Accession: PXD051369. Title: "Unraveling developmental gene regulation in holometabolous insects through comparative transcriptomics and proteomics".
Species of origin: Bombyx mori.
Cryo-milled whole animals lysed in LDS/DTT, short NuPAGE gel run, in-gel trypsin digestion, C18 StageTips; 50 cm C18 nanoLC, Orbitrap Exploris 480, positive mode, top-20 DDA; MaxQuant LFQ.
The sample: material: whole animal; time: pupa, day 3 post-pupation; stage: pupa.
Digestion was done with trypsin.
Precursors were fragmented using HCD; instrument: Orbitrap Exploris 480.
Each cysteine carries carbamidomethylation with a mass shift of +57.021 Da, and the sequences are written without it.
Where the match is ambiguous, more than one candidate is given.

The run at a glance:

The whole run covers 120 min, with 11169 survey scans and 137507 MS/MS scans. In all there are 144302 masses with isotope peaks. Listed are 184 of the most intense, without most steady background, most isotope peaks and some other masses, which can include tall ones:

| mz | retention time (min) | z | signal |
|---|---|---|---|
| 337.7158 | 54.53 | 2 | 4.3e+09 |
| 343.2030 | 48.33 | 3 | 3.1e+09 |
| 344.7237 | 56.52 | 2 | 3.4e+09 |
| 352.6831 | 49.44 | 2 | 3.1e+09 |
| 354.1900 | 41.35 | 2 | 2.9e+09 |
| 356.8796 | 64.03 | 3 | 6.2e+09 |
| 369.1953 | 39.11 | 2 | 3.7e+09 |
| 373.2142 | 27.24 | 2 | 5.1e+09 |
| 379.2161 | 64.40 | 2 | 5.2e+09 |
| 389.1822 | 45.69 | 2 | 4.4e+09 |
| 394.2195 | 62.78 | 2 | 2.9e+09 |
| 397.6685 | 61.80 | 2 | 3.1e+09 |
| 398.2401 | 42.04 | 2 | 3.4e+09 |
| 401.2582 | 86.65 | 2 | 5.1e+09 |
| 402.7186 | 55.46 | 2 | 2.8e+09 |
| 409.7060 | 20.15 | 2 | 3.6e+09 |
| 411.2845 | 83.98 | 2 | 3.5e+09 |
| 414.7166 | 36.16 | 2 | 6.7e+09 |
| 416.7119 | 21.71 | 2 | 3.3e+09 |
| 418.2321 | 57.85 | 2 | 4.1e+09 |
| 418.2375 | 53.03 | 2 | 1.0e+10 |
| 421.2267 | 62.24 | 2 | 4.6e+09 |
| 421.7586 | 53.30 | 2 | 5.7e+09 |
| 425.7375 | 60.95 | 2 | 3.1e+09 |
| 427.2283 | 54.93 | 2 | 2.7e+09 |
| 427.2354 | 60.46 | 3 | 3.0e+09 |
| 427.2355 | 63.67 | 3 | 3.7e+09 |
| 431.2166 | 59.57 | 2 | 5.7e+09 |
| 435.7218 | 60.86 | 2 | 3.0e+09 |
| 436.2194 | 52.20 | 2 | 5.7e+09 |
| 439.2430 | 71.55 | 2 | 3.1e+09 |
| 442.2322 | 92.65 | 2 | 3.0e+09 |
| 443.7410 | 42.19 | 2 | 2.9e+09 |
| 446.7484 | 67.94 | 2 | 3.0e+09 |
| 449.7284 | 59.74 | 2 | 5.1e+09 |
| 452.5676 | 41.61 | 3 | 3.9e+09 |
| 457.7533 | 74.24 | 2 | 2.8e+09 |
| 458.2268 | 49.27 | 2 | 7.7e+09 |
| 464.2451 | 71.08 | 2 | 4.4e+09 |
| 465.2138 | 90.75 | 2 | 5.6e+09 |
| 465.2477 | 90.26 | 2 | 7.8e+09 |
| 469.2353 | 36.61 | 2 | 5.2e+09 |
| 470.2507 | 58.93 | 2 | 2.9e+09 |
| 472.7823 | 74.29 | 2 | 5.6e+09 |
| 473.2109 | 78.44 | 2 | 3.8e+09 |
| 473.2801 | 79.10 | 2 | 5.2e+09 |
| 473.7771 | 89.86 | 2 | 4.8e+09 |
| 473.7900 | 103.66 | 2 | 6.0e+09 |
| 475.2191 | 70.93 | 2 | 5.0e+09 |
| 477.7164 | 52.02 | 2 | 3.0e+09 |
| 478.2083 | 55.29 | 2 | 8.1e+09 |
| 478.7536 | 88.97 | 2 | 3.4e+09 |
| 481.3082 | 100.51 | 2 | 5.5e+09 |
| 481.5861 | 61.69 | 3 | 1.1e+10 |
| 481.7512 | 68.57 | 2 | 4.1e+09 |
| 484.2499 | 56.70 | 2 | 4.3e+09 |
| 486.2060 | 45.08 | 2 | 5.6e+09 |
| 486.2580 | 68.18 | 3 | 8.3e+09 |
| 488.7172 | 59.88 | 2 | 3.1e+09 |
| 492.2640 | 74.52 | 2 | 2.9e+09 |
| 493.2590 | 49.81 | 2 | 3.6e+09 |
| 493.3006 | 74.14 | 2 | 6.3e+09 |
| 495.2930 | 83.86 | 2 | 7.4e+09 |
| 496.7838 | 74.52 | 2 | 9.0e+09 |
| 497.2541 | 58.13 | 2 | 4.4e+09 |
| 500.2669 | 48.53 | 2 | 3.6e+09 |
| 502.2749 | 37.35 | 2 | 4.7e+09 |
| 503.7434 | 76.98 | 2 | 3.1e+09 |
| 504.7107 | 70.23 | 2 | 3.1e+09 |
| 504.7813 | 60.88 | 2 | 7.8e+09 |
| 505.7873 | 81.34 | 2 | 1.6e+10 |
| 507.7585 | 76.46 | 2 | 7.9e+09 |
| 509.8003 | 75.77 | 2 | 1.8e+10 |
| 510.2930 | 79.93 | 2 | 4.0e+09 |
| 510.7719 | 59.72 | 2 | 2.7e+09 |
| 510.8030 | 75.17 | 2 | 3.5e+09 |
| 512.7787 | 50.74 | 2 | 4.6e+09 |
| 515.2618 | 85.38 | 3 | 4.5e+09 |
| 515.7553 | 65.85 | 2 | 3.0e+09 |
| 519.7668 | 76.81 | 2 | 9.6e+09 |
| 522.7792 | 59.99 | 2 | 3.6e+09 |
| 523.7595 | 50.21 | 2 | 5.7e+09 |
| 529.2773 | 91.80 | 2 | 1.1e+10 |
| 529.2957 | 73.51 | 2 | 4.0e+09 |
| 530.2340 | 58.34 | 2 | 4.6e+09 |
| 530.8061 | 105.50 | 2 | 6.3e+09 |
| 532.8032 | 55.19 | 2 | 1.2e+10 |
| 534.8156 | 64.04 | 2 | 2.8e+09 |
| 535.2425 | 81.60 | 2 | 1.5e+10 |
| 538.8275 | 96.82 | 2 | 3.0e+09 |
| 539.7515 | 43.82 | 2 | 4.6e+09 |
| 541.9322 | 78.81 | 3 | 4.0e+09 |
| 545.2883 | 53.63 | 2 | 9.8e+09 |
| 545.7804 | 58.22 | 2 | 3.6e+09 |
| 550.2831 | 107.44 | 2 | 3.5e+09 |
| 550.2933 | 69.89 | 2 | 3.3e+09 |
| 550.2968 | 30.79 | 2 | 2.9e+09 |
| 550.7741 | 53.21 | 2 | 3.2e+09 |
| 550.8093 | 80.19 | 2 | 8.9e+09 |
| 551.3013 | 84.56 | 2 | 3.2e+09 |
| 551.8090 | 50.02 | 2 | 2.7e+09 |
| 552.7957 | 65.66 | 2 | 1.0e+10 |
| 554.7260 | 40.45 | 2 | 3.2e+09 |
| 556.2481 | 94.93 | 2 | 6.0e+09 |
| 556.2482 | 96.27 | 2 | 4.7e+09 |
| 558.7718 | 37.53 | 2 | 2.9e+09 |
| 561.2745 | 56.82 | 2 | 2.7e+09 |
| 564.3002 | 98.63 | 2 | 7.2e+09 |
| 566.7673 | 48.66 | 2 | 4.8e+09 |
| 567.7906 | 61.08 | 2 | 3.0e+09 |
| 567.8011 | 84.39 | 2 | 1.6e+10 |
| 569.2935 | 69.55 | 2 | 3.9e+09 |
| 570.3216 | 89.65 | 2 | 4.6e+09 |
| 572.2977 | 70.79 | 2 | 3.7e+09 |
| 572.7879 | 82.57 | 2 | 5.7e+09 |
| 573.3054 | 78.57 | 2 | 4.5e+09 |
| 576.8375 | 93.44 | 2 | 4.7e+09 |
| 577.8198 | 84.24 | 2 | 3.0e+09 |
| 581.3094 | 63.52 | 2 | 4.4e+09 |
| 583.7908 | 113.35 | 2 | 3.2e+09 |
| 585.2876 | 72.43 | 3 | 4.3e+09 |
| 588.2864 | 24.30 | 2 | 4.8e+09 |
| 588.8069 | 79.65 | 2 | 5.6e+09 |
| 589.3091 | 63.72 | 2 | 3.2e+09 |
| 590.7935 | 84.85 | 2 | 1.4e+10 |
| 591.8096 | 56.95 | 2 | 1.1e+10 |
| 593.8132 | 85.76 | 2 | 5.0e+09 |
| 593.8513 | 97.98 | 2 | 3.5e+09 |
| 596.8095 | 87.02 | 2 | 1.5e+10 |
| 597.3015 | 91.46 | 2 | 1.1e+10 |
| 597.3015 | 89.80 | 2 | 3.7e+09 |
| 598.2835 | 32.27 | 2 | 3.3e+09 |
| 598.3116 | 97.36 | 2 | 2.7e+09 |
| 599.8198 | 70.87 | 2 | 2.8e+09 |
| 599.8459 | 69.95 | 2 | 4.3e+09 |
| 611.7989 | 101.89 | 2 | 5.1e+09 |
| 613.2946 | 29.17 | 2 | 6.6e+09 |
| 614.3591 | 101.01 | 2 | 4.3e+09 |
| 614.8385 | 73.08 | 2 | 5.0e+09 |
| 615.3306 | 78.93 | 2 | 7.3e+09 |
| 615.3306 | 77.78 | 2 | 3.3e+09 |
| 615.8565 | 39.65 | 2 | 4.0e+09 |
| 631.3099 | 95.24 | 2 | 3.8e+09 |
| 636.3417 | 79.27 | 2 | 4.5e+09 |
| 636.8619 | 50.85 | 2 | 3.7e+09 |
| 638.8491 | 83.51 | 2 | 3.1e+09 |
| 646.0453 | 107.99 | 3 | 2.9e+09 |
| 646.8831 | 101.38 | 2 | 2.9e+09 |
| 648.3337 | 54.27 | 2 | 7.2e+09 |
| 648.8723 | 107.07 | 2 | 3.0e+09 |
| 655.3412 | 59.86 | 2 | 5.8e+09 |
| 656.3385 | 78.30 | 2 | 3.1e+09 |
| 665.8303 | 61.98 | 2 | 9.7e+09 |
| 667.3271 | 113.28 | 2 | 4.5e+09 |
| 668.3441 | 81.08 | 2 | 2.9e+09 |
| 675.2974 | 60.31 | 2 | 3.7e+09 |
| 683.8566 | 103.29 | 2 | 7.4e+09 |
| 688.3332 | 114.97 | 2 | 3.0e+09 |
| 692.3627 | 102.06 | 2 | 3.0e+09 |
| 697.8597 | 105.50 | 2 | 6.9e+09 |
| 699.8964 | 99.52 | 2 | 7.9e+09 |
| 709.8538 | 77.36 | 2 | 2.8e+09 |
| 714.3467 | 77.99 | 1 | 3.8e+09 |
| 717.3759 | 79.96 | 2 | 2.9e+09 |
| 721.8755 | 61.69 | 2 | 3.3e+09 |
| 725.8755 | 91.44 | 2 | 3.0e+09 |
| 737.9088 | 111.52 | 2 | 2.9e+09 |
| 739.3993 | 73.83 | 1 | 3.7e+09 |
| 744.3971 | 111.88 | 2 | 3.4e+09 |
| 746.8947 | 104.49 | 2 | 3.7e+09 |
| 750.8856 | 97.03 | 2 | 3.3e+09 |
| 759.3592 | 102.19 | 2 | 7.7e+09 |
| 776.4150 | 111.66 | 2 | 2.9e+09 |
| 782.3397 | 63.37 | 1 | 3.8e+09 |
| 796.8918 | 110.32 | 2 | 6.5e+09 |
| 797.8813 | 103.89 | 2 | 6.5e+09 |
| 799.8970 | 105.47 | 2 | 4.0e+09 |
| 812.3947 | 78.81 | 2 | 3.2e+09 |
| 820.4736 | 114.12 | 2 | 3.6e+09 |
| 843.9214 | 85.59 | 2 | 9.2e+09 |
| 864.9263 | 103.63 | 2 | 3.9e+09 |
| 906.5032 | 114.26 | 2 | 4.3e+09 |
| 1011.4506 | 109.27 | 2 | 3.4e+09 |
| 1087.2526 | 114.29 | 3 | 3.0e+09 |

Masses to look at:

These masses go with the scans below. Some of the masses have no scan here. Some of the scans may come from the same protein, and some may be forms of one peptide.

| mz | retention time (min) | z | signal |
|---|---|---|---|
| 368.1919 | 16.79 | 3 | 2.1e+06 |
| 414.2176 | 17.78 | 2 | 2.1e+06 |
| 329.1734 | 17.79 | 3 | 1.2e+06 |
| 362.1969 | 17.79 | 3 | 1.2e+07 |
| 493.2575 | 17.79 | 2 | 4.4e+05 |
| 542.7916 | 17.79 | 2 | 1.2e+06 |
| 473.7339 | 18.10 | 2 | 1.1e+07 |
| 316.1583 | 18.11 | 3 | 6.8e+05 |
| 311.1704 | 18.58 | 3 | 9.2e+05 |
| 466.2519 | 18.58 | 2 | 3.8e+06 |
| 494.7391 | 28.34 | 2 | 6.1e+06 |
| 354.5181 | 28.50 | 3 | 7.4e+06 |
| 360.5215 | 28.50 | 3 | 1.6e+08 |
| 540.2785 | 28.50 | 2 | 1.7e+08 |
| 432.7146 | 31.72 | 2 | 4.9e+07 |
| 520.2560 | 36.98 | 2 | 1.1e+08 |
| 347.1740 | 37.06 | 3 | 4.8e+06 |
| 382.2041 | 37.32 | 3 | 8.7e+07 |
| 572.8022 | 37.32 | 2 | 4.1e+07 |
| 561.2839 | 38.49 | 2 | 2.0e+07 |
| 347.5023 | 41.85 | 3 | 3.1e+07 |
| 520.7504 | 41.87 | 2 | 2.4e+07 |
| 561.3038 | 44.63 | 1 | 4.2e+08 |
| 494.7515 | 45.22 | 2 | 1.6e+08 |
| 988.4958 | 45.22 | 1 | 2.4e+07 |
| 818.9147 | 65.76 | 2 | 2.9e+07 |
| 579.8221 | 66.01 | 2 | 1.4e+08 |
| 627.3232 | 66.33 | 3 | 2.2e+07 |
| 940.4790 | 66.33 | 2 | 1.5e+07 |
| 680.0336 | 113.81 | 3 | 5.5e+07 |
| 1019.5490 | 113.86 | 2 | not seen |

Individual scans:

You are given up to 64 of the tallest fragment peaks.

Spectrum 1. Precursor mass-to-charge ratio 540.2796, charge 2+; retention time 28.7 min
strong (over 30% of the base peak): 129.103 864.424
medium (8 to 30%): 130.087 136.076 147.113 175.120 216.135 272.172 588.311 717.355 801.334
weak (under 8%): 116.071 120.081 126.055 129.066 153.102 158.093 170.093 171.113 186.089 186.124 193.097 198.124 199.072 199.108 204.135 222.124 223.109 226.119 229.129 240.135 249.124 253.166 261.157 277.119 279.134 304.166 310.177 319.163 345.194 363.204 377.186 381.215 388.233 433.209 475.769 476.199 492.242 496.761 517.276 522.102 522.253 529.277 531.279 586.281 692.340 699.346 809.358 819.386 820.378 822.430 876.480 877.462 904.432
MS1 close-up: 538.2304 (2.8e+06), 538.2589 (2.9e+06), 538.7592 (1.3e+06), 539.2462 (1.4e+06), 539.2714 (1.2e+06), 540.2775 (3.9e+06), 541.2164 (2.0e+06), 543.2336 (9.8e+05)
Best candidate: SKFEAEAAAR
Conf.: confident, 99%
Source protein: Paramyosin (100174848, B3VTP0)
Annotation: y8 = 864.424; y7 = 717.355; y1 = 175.120; y6 = 588.311; b2 = 216.135; b3 = 363.204; y4 = 388.233; y5 = 517.276; precursor-H2O++ = 531.279; y9++ = 496.761; F immonium = 120.081; b2-H2O = 198.124; b3-H2O = 345.194; y7-H2O = 699.346; y1-NH3 = 158.093; b2-NH3 = 199.108; int FE = 277.119; int FE-CO = 249.124; b4 = 492.242; y2-NH3 = 229.129

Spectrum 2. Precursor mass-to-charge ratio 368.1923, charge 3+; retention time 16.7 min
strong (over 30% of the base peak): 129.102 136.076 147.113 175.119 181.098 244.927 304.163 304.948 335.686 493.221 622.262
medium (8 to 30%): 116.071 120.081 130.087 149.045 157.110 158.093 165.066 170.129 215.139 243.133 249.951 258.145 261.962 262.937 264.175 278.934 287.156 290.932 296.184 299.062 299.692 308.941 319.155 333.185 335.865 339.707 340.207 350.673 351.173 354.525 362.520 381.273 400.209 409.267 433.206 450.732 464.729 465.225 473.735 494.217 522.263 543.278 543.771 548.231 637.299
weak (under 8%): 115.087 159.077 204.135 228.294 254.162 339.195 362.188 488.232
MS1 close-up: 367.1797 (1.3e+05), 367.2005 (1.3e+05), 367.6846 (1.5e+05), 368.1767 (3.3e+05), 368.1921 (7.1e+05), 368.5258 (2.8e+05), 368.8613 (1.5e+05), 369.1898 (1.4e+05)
Best candidate: RRLEDEER
Conf.: confident, 99%
Source protein: Paramyosin (100174848, B3VTP0)
Annotation: y1 = 175.119; b5++ = 335.686; y2 = 304.163; b6++ = 400.209; y4 = 548.231; y7++ = 473.735; y3 = 433.206; b3-NH3 = 409.267; b2-NH3 = 296.184; y1-NH3 = 158.093; b2++ = 157.110; b7++ = 464.729; precursor-NH3+++ = 362.520; y7-NH3++ = 465.225; precursor-H2O+++ = 362.188

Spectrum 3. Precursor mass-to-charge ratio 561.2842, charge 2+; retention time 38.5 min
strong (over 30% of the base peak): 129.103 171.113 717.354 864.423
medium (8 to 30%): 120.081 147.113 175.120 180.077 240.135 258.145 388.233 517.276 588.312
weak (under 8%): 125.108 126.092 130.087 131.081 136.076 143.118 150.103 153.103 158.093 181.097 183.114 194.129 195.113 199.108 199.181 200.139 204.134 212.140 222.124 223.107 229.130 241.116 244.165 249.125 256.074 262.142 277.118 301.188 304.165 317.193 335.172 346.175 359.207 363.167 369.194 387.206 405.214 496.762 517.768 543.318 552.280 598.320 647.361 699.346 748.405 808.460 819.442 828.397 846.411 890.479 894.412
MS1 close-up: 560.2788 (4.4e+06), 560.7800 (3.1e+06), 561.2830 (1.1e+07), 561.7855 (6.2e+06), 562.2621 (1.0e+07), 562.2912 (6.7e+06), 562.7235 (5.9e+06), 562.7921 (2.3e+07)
Relative to scan 1, this peptide measures about 42.01 Da heavier. The peaks in common include scan 1's y1, y4, y5, y6, y7, y8 and y9++. Shifted by that mass: scan 1's b2 to 258.145, b3 to 405.214.
Best candidate: (+42.01)-SKFEAEAAAR
Conf.: probable, 85%
Source protein: Paramyosin (100174848, B3VTP0)
Annotation: y8 = 864.423; y7 = 717.354; y6 = 588.312; b2-H2O = 240.135; y1 = 175.120; b2 = 258.145; y4 = 388.233; y5 = 517.276; F immonium = 120.081; b3 = 405.214; precursor-H2O++ = 552.280; b2-NH3 = 241.116; y7-H2O = 699.346; b3-H2O = 387.206; y9++ = 496.762; y1-NH3 = 158.093; y3 = 317.193; int FE = 277.118; y2-NH3 = 229.130; int FE-CO = 249.125; y8-H2O = 846.411

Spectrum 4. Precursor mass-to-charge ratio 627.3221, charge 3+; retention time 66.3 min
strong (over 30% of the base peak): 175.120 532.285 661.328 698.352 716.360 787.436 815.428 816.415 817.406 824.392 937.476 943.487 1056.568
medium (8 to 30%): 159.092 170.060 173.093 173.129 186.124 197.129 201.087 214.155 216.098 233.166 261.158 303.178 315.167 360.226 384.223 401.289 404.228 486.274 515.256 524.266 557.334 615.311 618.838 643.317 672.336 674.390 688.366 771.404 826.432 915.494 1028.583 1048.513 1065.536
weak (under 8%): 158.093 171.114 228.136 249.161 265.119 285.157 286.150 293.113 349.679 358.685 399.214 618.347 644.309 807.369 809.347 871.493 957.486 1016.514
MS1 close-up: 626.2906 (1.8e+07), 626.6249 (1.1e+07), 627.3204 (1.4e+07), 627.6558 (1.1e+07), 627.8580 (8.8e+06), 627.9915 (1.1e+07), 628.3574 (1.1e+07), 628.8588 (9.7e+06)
Best candidate: SRLEETVQLYEQTQR
Conf.: confident, 99%
Source protein: Paramyosin (100174848, B3VTP0)
Annotation: y6 = 824.392; b6 = 716.360; b8 = 943.487; y5 = 661.328; y7 = 937.476; b7 = 815.428; y1 = 175.120; b6-H2O = 698.352; y4 = 532.285; a7 = 787.436; b9 = 1056.568; y8 = 1065.536; b5 = 615.311; y3 = 404.228; y8-NH3 = 1048.513; a9 = 1028.583; y8-H2O++ = 524.266; a8 = 915.494; y4-NH3 = 515.256; y5-H2O = 643.317; y2 = 303.178; a6 = 688.366; y6-NH3 = 807.369; int YE = 293.113; b6-H2O++ = 349.679; b7-H2O++ = 399.214; y1-NH3 = 158.093; int VQ = 228.136; int YE-CO = 265.119; b6++ = 358.685; y2-NH3 = 286.150

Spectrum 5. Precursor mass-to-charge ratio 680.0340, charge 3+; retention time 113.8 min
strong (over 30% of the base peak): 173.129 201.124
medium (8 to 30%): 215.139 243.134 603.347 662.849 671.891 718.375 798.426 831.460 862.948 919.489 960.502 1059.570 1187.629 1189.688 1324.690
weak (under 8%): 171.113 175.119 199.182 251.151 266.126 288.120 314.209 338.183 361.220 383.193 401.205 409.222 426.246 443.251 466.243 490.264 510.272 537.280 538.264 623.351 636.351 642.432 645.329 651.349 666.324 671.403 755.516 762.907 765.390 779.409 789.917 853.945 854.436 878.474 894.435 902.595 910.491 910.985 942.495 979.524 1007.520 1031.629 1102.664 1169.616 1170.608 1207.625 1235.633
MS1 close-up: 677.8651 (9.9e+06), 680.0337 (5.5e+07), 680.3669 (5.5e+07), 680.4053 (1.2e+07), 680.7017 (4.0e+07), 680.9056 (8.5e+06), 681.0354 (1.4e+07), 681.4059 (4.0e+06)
Best candidate: SLLEASLHQVEIDLESVR
Conf.: confident, 99%
Source protein: Paramyosin (100174848, B3VTP0)
Annotation: a2 = 173.129; b2 = 201.124; y10 = 1187.629; y16++ = 919.489; y8 = 960.502; y9 = 1059.570; y11++ = 662.849; y5 = 603.347; y6 = 718.375; y14++ = 798.426; y15++ = 862.948; y7 = 831.460; int LE = 243.134; y11 = 1324.690; int LE-CO = 215.139; y15-NH3++ = 854.436; y1 = 175.119; y3 = 361.220; y15-H2O++ = 853.945; b3 = 314.209; y4 = 490.264; int HQ = 266.126; y10-NH3 = 1170.608; y13++ = 762.907; y10-H2O = 1169.616; int ASLH = 409.222; y14-NH3++ = 789.917; b11 = 1207.625; int LEAS = 401.205; int LH = 251.151; y16-NH3++ = 910.985; int SLH = 338.183; b9 = 979.524; int EAS = 288.120; y8-H2O = 942.495; int SLHQ = 466.243; y16-H2O++ = 910.491; b4 = 443.251

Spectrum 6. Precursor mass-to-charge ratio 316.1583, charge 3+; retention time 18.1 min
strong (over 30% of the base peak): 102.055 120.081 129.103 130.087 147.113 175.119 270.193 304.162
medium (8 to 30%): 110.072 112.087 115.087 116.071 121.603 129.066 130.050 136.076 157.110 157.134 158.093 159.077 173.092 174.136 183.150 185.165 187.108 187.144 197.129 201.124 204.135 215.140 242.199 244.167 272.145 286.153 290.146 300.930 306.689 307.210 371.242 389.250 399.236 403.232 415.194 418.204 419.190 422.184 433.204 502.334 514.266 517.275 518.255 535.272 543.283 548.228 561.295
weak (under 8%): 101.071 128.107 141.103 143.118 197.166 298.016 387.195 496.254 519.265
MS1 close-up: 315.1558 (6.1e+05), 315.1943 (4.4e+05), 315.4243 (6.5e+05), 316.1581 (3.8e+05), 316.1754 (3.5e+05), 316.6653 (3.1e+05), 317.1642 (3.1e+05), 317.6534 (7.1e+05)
Against scan 2, this peptide measures about 156.10 Da lighter. Shared peaks include scan 2's y1, y2, y3 and y4.
Best candidate: RLEDEER
Conf.: confident, 98%
Source protein: Paramyosin (100174848, B3VTP0)
Annotation: y1 = 175.119; E immonium = 102.055; b2 = 270.193; y2 = 304.162; a2 = 242.199; R-NH3 immonium = 112.087; b4 = 514.266; y2-H2O = 286.153; y1-H2O = 157.110; b3 = 399.236; y3-H2O = 415.194; y1-NH3 = 158.093; y3 = 433.204; y4 = 548.228; a3 = 371.242; b4-H2O = 496.254

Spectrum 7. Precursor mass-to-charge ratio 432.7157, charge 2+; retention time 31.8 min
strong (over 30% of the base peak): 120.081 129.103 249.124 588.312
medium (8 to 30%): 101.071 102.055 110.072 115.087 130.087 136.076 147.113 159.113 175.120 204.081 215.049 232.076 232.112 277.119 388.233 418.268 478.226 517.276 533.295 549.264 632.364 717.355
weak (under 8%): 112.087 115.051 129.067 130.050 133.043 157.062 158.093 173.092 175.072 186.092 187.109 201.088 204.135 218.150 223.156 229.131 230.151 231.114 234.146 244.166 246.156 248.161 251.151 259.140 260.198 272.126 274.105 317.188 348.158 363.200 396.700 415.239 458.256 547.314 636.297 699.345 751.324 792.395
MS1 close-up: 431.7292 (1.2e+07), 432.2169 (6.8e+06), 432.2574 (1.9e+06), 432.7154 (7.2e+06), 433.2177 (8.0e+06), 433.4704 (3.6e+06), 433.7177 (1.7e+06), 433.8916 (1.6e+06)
Relative to scan 1, this peptide measures about 215.13 Da lighter. Recurring here: that scan's y1, y4, y5, y6 and y7. Shifted by that mass: scan 1's b4 to 277.119 (b2 here).
Best candidate: FEAEAAAR
Conf.: confident, 99%
Source protein: Paramyosin (100174848, B3VTP0)
Annotation: F immonium = 120.081; y6 = 588.312; a2 = 249.124; y1 = 175.120; y7 = 717.355; y4 = 388.233; b2 = 277.119; y5 = 517.276; E immonium = 102.055; y5++ = 259.140; y7-H2O = 699.345; y1-NH3 = 158.093; y2 = 246.156; int AEA = 272.126; int EA-CO = 173.092; int EA = 201.088; y2-NH3 = 229.131; R-NH3 immonium = 112.087; b3 = 348.158

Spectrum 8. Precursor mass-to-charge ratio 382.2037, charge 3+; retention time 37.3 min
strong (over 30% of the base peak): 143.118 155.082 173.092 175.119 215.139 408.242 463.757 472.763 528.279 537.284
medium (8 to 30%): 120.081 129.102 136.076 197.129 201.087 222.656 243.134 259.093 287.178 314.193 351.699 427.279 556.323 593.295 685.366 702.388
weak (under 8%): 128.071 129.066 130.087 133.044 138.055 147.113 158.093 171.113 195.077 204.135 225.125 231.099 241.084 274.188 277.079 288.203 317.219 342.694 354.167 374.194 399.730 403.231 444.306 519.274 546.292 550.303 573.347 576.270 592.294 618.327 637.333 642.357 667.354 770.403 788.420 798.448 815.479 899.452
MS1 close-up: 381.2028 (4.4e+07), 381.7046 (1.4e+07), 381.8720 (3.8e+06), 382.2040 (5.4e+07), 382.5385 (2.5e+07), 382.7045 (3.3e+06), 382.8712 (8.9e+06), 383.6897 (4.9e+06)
Best candidate: AEEIEEIRR
Conf.: confident, 99%
Source protein: Paramyosin (100174848, B3VTP0)
Annotation: y7++ = 472.763; a2 = 173.092; y6++ = 408.242; y8++ = 537.284; y1 = 175.119; y7-H2O++ = 463.757; int EI-CO = 215.139; y8-H2O++ = 528.279; b2 = 201.087; y5-NH3 = 685.366; y5++ = 351.699; y4++ = 287.178; y3++ = 222.656; y4-NH3 = 556.323; y5 = 702.388; int EE = 259.093; y3-NH3 = 427.279; int EI = 243.134; y2-NH3 = 314.193; y5-H2O++ = 342.694; int EE-H2O = 241.084; int EE-CO = 231.099; y6-NH3 = 798.448; int EI-H2O = 225.125; y4 = 573.347; y3 = 444.306; y6-NH3++ = 399.730; y1-NH3 = 158.093; y6 = 815.479

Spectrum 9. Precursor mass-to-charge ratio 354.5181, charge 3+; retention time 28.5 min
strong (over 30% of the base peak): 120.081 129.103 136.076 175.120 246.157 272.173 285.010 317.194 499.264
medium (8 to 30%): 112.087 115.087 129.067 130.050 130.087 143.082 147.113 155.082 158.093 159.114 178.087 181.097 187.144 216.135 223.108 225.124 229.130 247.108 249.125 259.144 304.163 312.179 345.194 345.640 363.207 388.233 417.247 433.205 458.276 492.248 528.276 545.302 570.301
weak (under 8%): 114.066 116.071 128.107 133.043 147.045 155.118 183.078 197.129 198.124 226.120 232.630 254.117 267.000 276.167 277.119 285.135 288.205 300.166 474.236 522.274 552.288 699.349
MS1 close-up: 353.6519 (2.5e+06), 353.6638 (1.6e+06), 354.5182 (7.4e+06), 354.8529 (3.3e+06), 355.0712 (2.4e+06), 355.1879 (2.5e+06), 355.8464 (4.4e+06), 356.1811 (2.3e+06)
Compared with scan 1, this peptide measures about 18.01 Da lighter. Recurring here: that scan's b2, b3, b4, y1 and y4. Moved by the same mass: that scan's y5 to 499.264, y6 to 570.301, y7 to 699.349.
Best candidate: SKFEAE(-18.01)AAAR
Conf.: probable, 90%
Source protein: Paramyosin (100174848, B3VTP0)
Annotation: y5 = 499.264; y1 = 175.120; F immonium = 120.081; y3 = 317.194; y2 = 246.157; y1-NH3 = 158.093; y4 = 388.233; b2 = 216.135; int AE(-18.01)-CO = 155.082; y2-NH3 = 229.130; b3-H2O = 345.194; int AA-CO = 115.087; b4 = 492.248; int FE-CO = 249.125; int AA = 143.082; b3 = 363.207; R-NH3 immonium = 112.087; y6 = 570.301; y3-NH3 = 300.166; b4-H2O = 474.236; int AE(-18.01)A = 254.117; y7 = 699.349; y6-H2O = 552.288; int AE(-18.01) = 183.078; b2-H2O = 198.124; int FE = 277.119

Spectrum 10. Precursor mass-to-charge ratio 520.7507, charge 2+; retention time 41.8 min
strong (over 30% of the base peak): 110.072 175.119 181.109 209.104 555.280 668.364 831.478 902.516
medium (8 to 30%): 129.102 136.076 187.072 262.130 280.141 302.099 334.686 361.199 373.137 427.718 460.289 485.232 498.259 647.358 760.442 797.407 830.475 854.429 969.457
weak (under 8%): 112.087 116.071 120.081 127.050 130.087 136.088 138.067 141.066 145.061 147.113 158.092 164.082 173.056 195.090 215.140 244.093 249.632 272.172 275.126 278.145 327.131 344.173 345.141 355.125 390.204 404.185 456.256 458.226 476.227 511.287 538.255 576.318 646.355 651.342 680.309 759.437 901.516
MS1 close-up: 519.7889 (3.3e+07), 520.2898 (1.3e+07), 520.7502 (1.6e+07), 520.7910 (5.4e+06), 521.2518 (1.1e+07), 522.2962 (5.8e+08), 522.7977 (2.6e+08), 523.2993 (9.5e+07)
Best candidate: AN(+0.98)GEIGHWR
Conf.: confident, 99%
Source protein: Paramyosin (100174848, B3VTP0)
Annotation: H immonium = 110.072; y4 = 555.280; y5 = 668.364; y1 = 175.119; y7 = 854.429; int N(+0.98)GE = 302.099; y8++ = 485.232; y2 = 361.199; y7++ = 427.718; b2 = 187.072; y8 = 969.457; y3 = 498.259; y6 = 797.407; y5++ = 334.686; b4 = 373.137; int N(+0.98)G = 173.056; y8-H2O++ = 476.227; y6-H2O++ = 390.204; b4-H2O = 355.125; int N(+0.98)G-CO = 145.061; y4-NH3 = 538.255; b3 = 244.093; a4 = 345.141; y4++ = 278.145; int GH = 195.090; R-NH3 immonium = 112.087; y1-NH3 = 158.092; y2-NH3 = 344.173; y5-NH3 = 651.342

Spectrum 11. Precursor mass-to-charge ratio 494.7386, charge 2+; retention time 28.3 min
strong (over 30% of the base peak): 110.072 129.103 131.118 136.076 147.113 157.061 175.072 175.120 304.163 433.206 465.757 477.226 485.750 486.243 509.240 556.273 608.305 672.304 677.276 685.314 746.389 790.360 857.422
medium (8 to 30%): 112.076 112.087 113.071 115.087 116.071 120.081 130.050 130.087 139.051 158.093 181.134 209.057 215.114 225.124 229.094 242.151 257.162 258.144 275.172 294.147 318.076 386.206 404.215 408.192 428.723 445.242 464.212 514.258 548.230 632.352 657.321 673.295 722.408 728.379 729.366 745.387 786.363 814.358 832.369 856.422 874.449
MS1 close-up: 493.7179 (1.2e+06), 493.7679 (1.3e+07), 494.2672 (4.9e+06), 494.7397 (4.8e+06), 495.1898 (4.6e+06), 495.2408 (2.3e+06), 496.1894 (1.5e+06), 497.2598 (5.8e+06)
Against scan 6, this peptide measures about 42.01 Da heavier. Recurring here: scan 6's y1, y2, y3 and y4. Shifted by that mass: scan 6's b4 to 556.273.
Best candidate: (+42.01)-RLEDEER
Conf.: probable, 85%
Source protein: Paramyosin (100174848, B3VTP0)
Annotation: y1 = 175.120; y2 = 304.163; b4 = 556.273; y6 = 790.360; b5 = 685.314; y5 = 677.276; y3 = 433.206; y1-NH3 = 158.093; b6 = 814.358; R-NH3 immonium = 112.087; y4 = 548.230; a6 = 786.363; a5 = 657.321

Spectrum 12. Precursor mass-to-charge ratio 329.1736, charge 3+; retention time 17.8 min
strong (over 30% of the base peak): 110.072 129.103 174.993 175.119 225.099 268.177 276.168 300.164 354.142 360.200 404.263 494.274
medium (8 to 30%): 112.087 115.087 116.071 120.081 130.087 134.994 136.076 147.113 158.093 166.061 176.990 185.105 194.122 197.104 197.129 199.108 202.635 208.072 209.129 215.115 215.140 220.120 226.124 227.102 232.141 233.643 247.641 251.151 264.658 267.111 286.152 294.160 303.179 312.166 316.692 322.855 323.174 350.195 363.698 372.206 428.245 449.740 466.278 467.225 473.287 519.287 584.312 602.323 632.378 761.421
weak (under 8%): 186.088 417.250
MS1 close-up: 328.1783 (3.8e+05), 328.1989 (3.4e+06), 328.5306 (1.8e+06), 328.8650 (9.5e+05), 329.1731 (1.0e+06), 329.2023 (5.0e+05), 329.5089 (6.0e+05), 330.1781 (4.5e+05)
Best candidate: SHELDKTR
Conf.: confident, 99%
Source protein: Paramyosin (100174848, B3VTP0)
Annotation: y1 = 175.119; y2 = 276.168; H immonium = 110.072; b2 = 225.099; y7+++ = 300.164; b3 = 354.142; y3 = 404.263; y6-H2O++ = 372.206; y4 = 519.287; y3-NH3++ = 194.122; R-NH3 immonium = 112.087; y7++ = 449.740; a2 = 197.104; precursor-H2O+++ = 323.174; y1-NH3 = 158.093; b4 = 467.225; y6 = 761.421; y5++ = 316.692; y3++ = 202.635; y5 = 632.378

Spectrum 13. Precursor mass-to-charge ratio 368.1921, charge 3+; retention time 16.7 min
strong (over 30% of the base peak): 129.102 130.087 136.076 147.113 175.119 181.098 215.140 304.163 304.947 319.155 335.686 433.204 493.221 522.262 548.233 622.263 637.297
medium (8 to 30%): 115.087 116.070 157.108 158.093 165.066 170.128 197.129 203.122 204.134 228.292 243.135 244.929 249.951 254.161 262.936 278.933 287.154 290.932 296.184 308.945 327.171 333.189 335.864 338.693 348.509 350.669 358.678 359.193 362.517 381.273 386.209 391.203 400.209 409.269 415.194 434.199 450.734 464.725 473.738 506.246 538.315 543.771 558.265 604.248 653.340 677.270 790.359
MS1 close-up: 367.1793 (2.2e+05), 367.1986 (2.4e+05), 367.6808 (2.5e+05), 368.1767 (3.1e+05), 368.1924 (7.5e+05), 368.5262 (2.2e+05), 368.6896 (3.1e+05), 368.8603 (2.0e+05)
The same precursor as scan 2 and at about the same time. Shared peaks include that scan's b5++, b6++, b7++, y1, y2, y3, y4 and y7++.
Best candidate: RRLEDEER
Conf.: confident, 99%
Source protein: Paramyosin (100174848, B3VTP0)
Annotation: b5++ = 335.686; y1 = 175.119; y2 = 304.163; y3 = 433.204; y4 = 548.233; y7++ = 473.738; b6++ = 400.209; precursor-NH3+++ = 362.517; b2++ = 157.108; b3-NH3 = 409.269; b7++ = 464.725; y1-NH3 = 158.093; b2-NH3 = 296.184; y5 = 677.270; b4-NH3 = 538.315; b6-H2O++ = 391.203; y3-H2O = 415.194; b5-NH3 = 653.340; b5-NH3++ = 327.171; y6 = 790.359

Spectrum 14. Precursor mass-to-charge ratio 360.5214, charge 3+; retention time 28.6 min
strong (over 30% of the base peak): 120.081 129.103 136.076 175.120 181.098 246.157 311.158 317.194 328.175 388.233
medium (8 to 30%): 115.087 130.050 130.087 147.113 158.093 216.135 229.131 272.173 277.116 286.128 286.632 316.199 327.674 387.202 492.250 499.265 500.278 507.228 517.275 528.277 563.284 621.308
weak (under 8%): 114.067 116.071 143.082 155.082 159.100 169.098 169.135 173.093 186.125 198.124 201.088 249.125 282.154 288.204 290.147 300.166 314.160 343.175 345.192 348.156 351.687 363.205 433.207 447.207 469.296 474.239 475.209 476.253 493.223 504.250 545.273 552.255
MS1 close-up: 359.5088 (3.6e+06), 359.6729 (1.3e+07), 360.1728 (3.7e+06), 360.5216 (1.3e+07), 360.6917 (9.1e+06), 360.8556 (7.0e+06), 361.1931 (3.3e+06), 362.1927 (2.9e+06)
The same neutral mass as scan 1, at another charge and at about the same time. Shared peaks include scan 1's b2, b3, b4, y1, y4 and y5.
Best candidate: SKFEAEAAAR
Conf.: confident, 99%
Source protein: Paramyosin (100174848, B3VTP0)
Annotation: y1 = 175.120; y4 = 388.233; y3 = 317.194; F immonium = 120.081; y2 = 246.157; y1-NH3 = 158.093; y5-H2O = 499.265; b2 = 216.135; y5 = 517.275; y2-NH3 = 229.131; b4 = 492.250; b5 = 563.284; int FEA = 348.156; b3-H2O = 345.192; b3 = 363.205; b2-H2O = 198.124; y3++ = 159.100; int KFEA = 476.253; b5-H2O = 545.273; y3-NH3 = 300.166; b4-H2O = 474.239

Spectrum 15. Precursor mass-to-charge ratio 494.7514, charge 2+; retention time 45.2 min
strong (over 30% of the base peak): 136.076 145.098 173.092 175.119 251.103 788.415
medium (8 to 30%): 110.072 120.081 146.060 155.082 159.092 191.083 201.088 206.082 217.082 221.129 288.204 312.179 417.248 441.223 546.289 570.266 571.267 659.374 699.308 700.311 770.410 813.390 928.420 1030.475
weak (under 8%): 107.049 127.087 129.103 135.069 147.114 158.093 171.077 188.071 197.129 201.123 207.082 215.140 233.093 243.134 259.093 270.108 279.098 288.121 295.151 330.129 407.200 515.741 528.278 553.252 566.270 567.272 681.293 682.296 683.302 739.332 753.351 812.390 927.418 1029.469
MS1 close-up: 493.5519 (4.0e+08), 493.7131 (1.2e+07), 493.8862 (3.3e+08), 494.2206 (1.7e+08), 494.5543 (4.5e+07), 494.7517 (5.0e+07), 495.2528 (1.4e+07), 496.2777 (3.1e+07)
Against scan 8, the neutral mass is about 156.10 Da lighter. The peaks in common include scan 8's b2 and y1. Shifted by that mass: scan 8's y3 to 288.204 (y2 here), y4 to 417.248 (y3 here), y5 to 546.289 (y4 here), y6 to 659.374 (y5 here).
Best candidate: AEEIEEIR
Conf.: confident, 99%
Source protein: Paramyosin (100174848, B3VTP0)
Annotation: a2 = 173.092; y1 = 175.119; y6 = 788.415; b2 = 201.088; y4 = 546.289; y5 = 659.374; y2 = 288.204; y3 = 417.248; y6-H2O = 770.410; b3 = 330.129; y1-NH3 = 158.093; y4-H2O = 528.278
Another precursor seems to contribute: DYTATDLEEEHR (3+, m/z 493.55): b2 = 279.098; y2 = 312.179; y3 = 441.223; y4 = 570.266; y5 = 699.308; y6 = 812.390; y7 = 927.418

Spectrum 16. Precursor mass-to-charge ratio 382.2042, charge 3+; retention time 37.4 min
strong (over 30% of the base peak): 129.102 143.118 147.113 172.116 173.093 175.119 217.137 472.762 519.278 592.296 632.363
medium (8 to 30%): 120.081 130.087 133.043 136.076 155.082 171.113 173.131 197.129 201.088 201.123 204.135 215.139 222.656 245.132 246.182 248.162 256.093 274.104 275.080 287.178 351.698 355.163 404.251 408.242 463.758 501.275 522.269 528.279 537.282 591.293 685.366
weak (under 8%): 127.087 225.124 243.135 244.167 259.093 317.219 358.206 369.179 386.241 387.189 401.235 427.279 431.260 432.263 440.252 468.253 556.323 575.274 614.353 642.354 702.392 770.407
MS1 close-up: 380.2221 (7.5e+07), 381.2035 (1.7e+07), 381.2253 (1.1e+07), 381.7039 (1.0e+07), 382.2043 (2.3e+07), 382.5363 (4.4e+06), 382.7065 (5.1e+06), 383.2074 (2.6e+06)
Same precursor as scan 8 and at about the same time. Recurring here: that scan's y1, y3++, y4++, y5, y5++, y6++, y7++ and y8++.
Best candidate: AEEIEEIRR
Conf.: confident, 99%
Source protein: Paramyosin (100174848, B3VTP0)
Annotation: y7++ = 472.762; a2 = 173.093; y1 = 175.119; y8++ = 537.282; y6++ = 408.242; y7-H2O++ = 463.758; b2 = 201.088; y8-H2O++ = 528.279; y5-NH3 = 685.366; y5++ = 351.698; y4++ = 287.178; y3++ = 222.656; y4-NH3 = 556.323; y5 = 702.392; y3-NH3 = 427.279

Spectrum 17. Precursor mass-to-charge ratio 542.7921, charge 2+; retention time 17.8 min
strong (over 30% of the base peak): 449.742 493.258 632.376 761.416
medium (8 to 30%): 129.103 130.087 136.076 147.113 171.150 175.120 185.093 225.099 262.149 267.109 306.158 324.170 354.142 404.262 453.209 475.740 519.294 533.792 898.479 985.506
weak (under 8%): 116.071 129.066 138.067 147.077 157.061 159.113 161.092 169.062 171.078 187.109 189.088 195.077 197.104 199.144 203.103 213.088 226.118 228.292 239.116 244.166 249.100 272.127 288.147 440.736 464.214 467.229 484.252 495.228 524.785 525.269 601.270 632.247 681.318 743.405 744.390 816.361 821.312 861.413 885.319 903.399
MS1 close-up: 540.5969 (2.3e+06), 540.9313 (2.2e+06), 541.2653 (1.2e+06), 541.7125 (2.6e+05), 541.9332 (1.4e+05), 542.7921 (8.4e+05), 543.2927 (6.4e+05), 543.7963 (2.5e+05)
Compared with scan 12, this peptide measures about 99.07 Da heavier. The two peak together, so the shorter may have broken off the longer in the ion source. Recurring here: that scan's y1, y3, y4, y5, y6 and y7++. Moved by the same mass: scan 12's b2 to 324.170 (b3 here), b3 to 453.209 (b4 here).
Best candidate: VSHELDKTR
Conf.: confident, 99%
Source protein: Paramyosin (100174848, B3VTP0)
Annotation: y7++ = 449.742; y6 = 761.416; y8++ = 493.258; y5 = 632.376; y3 = 404.262; y1 = 175.120; int SH = 225.099; y4 = 519.294; int HE = 267.109; y7 = 898.479; b3-H2O = 306.158; precursor-H2O++ = 533.792; b3 = 324.170; b4 = 453.209; int SHE = 354.142; y8 = 985.506; y8-H2O++ = 484.252; a2 = 159.113; y6-H2O = 743.405; y6-NH3 = 744.390; int HE-CO = 239.116; b2 = 187.109; b6 = 681.318; int HE-H2O = 249.100; int SH-CO = 197.104; y7-H2O++ = 440.736; int SHEL = 467.229

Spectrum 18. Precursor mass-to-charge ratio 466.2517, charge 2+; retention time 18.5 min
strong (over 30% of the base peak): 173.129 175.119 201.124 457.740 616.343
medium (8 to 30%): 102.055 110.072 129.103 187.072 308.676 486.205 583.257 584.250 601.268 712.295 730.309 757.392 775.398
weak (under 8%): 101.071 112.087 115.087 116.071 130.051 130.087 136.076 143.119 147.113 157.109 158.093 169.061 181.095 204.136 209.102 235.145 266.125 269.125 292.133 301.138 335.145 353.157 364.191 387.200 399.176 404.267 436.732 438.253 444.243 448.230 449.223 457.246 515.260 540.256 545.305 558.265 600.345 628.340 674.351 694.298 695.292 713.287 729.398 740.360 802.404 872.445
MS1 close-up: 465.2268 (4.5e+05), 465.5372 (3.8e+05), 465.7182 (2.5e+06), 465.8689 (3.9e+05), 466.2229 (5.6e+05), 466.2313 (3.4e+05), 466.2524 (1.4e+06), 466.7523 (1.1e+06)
Best candidate: RTEQLER
Conf.: confident, 99%
Source protein: Paramyosin (100174848, B3VTP0)
Annotation: y1 = 175.119; precursor-NH3++ = 457.740; E immonium = 102.055; b6 = 757.392; y6 = 775.398; y1-NH3 = 158.093; b5 = 628.340; Q immonium = 101.071; b4 = 515.260; R-NH3 immonium = 112.087; precursor-H2O++ = 457.246; a5 = 600.345; y5 = 674.351; y4 = 545.305; b3 = 387.200; y1-H2O = 157.109; b6-NH3 = 740.360

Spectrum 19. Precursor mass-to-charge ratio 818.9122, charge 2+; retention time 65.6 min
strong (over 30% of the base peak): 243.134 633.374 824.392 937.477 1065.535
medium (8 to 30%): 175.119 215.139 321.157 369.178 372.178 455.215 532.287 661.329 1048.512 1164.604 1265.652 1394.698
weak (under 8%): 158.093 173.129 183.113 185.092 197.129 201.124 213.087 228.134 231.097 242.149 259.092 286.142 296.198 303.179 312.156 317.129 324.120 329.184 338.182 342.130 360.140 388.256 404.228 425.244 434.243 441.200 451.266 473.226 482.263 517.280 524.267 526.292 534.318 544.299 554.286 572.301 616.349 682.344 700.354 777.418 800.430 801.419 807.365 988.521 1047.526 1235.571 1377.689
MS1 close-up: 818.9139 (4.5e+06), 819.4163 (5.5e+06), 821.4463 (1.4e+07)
Compared with scan 4, the neutral mass is about 243.13 Da lighter. Shared peaks include scan 4's y1, y2, y3, y4, y5, y6, y7 and y8. Shifted by that mass: that scan's b5 to 372.178 (b3 here), b6 to 473.226 (b4 here), b8 to 700.354 (b6 here).
Best candidate: LEETVQLYEQTQR
Conf.: confident, 99%
Source protein: Paramyosin (100174848, B3VTP0)
Annotation: y8 = 1065.535; y6 = 824.392; y7 = 937.477; b2 = 243.134; y1 = 175.119; a2 = 215.139; y9 = 1164.604; y5 = 661.329; y10 = 1265.652; y8-NH3 = 1048.512; b4-H2O = 455.215; y4 = 532.287; y11 = 1394.698; b3 = 372.178; b4 = 473.226; int ET-H2O = 213.087; int TV-CO = 173.129; y3 = 404.228; int EET-H2O = 342.130; b5-H2O = 554.286; y8-H2O = 1047.526; int EET = 360.140; int TV = 201.124; y2 = 303.179; int VQ = 228.134; int EE = 259.092; y1-NH3 = 158.093; int TVQ = 329.184; int ET = 231.097; int TV-H2O = 183.113; int QL = 242.149; y8-H2O++ = 524.267; b6 = 700.354; y6-NH3 = 807.365; b6-H2O = 682.344

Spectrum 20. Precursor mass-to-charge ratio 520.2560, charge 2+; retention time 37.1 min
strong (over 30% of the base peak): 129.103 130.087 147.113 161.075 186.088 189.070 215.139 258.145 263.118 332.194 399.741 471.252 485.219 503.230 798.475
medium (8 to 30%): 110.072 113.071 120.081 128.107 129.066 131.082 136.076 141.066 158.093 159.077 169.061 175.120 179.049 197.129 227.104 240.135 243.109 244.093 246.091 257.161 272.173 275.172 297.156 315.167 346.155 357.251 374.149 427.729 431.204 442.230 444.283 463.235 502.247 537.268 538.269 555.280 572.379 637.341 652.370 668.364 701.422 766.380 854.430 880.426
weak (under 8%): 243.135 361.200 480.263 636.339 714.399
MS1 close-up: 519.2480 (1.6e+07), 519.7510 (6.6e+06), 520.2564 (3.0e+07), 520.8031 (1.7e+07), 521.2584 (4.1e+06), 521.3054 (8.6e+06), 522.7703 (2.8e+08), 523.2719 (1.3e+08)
Relative to scan 10, the neutral mass is about 0.99 Da lighter. Recurring here: scan 10's y1, y2, y4, y5 and y7. Moved by the same mass: scan 10's b2 to 186.088, b3 to 243.109.
Best candidate: ANGEIGHWR
Conf.: probable, 90%
Source protein: Paramyosin (100174848, B3VTP0)
Annotation: b2 = 186.088; y4 = 555.280; H immonium = 110.072; y1 = 175.120; y5 = 668.364; y7 = 854.430; y4-H2O = 537.268; b2-NH3 = 169.061; b3 = 243.109; a2 = 158.093; y2 = 361.200

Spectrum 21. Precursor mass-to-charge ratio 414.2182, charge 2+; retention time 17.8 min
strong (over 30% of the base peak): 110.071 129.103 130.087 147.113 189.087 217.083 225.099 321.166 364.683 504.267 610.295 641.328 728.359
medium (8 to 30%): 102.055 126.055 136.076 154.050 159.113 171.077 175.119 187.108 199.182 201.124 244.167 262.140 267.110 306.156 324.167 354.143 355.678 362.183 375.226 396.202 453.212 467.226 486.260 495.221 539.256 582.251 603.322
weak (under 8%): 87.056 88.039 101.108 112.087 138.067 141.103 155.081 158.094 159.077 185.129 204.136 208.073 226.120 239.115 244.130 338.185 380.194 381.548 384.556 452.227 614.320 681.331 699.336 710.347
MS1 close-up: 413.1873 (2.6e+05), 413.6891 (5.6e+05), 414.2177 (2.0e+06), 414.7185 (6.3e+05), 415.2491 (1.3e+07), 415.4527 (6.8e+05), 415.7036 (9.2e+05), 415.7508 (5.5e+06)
Relative to scan 17, this peptide measures about 257.15 Da lighter. Shared peaks include that scan's b2, b3 and b4. Shifted by that mass: scan 17's y3 to 147.113 (y1 here), y4 to 262.140 (y2 here), y5 to 375.226 (y3 here), y6 to 504.267 (y4 here), y7 to 641.328 (y5 here).
Best candidate: VSHELDK
Conf.: confident, 99%
Source protein: Paramyosin (100174848, B3VTP0)
Annotation: y1-H2O = 129.103; y6++ = 364.683; y5++ = 321.166; H immonium = 110.071; y1 = 147.113; y6 = 728.359; y1-NH3 = 130.087; y4 = 504.267; y5 = 641.328; int SH = 225.099; int SHE = 354.143; int HELD = 495.221; a2 = 159.113; int HE = 267.110; y3 = 375.226; y2 = 262.140; y6-H2O++ = 355.678; y4-H2O = 486.260; b2 = 187.108; E immonium = 102.055; int SHEL = 467.226; b4 = 453.212; b3 = 324.167; int HEL-H2O = 362.183; b3-H2O = 306.156; K immonium = 101.108; y2-H2O = 244.130; D immonium = 88.039; int HEL = 380.194; int HE-CO = 239.115; y6-H2O = 710.347

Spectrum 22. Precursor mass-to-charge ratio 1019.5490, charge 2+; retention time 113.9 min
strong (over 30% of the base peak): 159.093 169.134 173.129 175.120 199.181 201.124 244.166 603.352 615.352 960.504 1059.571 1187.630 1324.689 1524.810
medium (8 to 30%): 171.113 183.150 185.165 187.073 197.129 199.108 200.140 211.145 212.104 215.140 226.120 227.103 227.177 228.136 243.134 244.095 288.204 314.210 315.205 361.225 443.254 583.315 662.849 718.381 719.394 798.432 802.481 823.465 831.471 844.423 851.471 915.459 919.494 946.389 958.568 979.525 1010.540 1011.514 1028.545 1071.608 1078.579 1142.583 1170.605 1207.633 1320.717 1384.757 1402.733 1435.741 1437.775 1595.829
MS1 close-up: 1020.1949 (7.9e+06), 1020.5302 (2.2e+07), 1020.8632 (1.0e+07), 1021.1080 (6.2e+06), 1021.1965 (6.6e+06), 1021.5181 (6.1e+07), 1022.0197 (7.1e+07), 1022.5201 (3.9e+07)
Same neutral mass as scan 5, in a different charge state and at about the same time. Shared peaks include scan 5's y7, y8, y9, y10, y11, y11++, y14++ and y16++.
Best candidate: SLLEASLHQVEIDLESVR
Conf.: confident, 99%
Source protein: Paramyosin (100174848, B3VTP0)
Annotation: y11 = 1324.689; y10 = 1187.630; y1 = 175.120; y9 = 1059.571; b2 = 201.124; y5 = 603.352; y8 = 960.504; y13 = 1524.810; a2 = 173.129; int LL-CO = 199.181; y11++ = 662.849; b9 = 979.525; y6 = 718.381; y12 = 1437.775; y10-NH3 = 1170.605; y7 = 831.471; precursor-H2O++ = 1010.540; int LE = 243.134; y14 = 1595.829; b4 = 443.254; b10 = 1078.579; b8 = 851.471; b6-H2O = 583.315; b3 = 314.210; int LL = 227.177; int QV = 228.136; y14++ = 798.432; int LE-CO = 215.140; y16++ = 919.494; b11 = 1207.633; int QV-CO = 200.140; y3 = 361.225; y12++ = 719.394; b12 = 1320.717; b13 = 1435.741

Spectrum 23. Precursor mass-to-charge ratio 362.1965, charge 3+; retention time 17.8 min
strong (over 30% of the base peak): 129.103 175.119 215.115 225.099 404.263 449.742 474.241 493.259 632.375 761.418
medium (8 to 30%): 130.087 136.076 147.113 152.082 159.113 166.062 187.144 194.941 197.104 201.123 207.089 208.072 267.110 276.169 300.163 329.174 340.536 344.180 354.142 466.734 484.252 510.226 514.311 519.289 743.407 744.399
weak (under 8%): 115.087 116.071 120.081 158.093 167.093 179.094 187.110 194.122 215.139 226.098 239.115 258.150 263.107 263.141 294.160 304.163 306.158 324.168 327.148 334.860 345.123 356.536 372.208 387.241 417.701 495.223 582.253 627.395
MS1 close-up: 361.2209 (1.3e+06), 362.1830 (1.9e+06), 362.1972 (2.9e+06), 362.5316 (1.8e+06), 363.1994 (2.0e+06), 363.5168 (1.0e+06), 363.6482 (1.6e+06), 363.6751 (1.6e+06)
The same neutral mass as scan 17, in a different charge state and at about the same time. Shared peaks include that scan's b3, y1, y3, y4, y5, y6, y7++ and y8++.
Best candidate: VSHELDKTR
Conf.: confident, 99%
Source protein: Paramyosin (100174848, B3VTP0)
Annotation: int SH = 225.099; y6 = 761.418; y8++ = 493.259; y7++ = 449.742; y5 = 632.375; y1 = 175.119; y3 = 404.263; int SHE = 354.142; y2 = 276.169; y4 = 519.289; int SH-CO = 197.104; int HE = 267.110; a2 = 159.113; y7+++ = 300.163; y8+++ = 329.174; y8-H2O++ = 484.252; y6-H2O = 743.407; int SH-H2O = 207.089; b2 = 187.110; y3-NH3++ = 194.122; y6-H2O++ = 372.208; int HE-CO = 239.115; b3 = 324.168; y1-NH3 = 158.093; int HELD = 495.223; y3-NH3 = 387.241; b3-H2O = 306.158

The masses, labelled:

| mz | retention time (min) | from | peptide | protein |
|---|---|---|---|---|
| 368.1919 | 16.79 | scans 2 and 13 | RRLEDEER | Paramyosin (B3VTP0) |
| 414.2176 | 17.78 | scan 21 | VSHELDK | Paramyosin (B3VTP0) |
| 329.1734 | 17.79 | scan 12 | SHELDKTR | Paramyosin (B3VTP0) |
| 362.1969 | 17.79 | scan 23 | VSHELDKTR | Paramyosin (B3VTP0) |
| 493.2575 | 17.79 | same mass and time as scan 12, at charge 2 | SHELDKTR | Paramyosin (B3VTP0) |
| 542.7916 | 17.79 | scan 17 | VSHELDKTR | Paramyosin (B3VTP0) |
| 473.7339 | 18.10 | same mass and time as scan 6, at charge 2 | RLEDEER | Paramyosin (B3VTP0) |
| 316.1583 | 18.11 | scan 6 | RLEDEER | Paramyosin (B3VTP0) |
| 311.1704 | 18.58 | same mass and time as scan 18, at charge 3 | RTEQLER | Paramyosin (B3VTP0) |
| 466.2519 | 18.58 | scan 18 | RTEQLER | Paramyosin (B3VTP0) |
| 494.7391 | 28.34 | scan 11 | (+42.01)-RLEDEER | Paramyosin (B3VTP0) |
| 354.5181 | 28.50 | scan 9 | SKFEAE(-18.01)AAAR | Paramyosin (B3VTP0) |
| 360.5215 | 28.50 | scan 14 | SKFEAEAAAR | Paramyosin (B3VTP0) |
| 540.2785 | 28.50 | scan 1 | SKFEAEAAAR | Paramyosin (B3VTP0) |
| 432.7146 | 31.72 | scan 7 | FEAEAAAR | Paramyosin (B3VTP0) |
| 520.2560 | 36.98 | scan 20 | ANGEIGHWR | Paramyosin (B3VTP0) |
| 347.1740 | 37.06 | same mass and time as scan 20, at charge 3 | ANGEIGHWR | Paramyosin (B3VTP0) |
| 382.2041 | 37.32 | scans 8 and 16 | AEEIEEIRR | Paramyosin (B3VTP0) |
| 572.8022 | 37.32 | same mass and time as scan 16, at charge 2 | AEEIEEIRR | Paramyosin (B3VTP0) |
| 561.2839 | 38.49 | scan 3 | (+42.01)-SKFEAEAAAR | Paramyosin (B3VTP0) |
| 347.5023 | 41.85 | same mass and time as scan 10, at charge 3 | AN(+0.98)GEIGHWR | Paramyosin (B3VTP0) |
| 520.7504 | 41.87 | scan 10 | AN(+0.98)GEIGHWR | Paramyosin (B3VTP0) |
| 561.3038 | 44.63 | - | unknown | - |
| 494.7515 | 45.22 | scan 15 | AEEIEEIR | Paramyosin (B3VTP0) |
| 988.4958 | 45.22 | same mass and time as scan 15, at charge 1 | AEEIEEIR | Paramyosin (B3VTP0) |
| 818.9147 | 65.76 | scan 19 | LEETVQLYEQTQR | Paramyosin (B3VTP0) |
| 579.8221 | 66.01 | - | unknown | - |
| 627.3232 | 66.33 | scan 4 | SRLEETVQLYEQTQR | Paramyosin (B3VTP0) |
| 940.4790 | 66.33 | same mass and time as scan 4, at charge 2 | SRLEETVQLYEQTQR | Paramyosin (B3VTP0) |
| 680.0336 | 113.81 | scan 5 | SLLEASLHQVEIDLESVR | Paramyosin (B3VTP0) |
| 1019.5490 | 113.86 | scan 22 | SLLEASLHQVEIDLESVR | Paramyosin (B3VTP0) |

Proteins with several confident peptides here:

- Scans 1, 2, 3, 4, 5, 6, 7, 8, 9, 10, 11, 12, 13, 14, 15, 16, 17, 18, 19, 20, 21, 22 and 23: 14 peptides of Paramyosin (100174848, B3VTP0). These scans cover residues 242-249, 252-269, 289-316, 370-376, 383-397 and 409-417 of its 878 residues.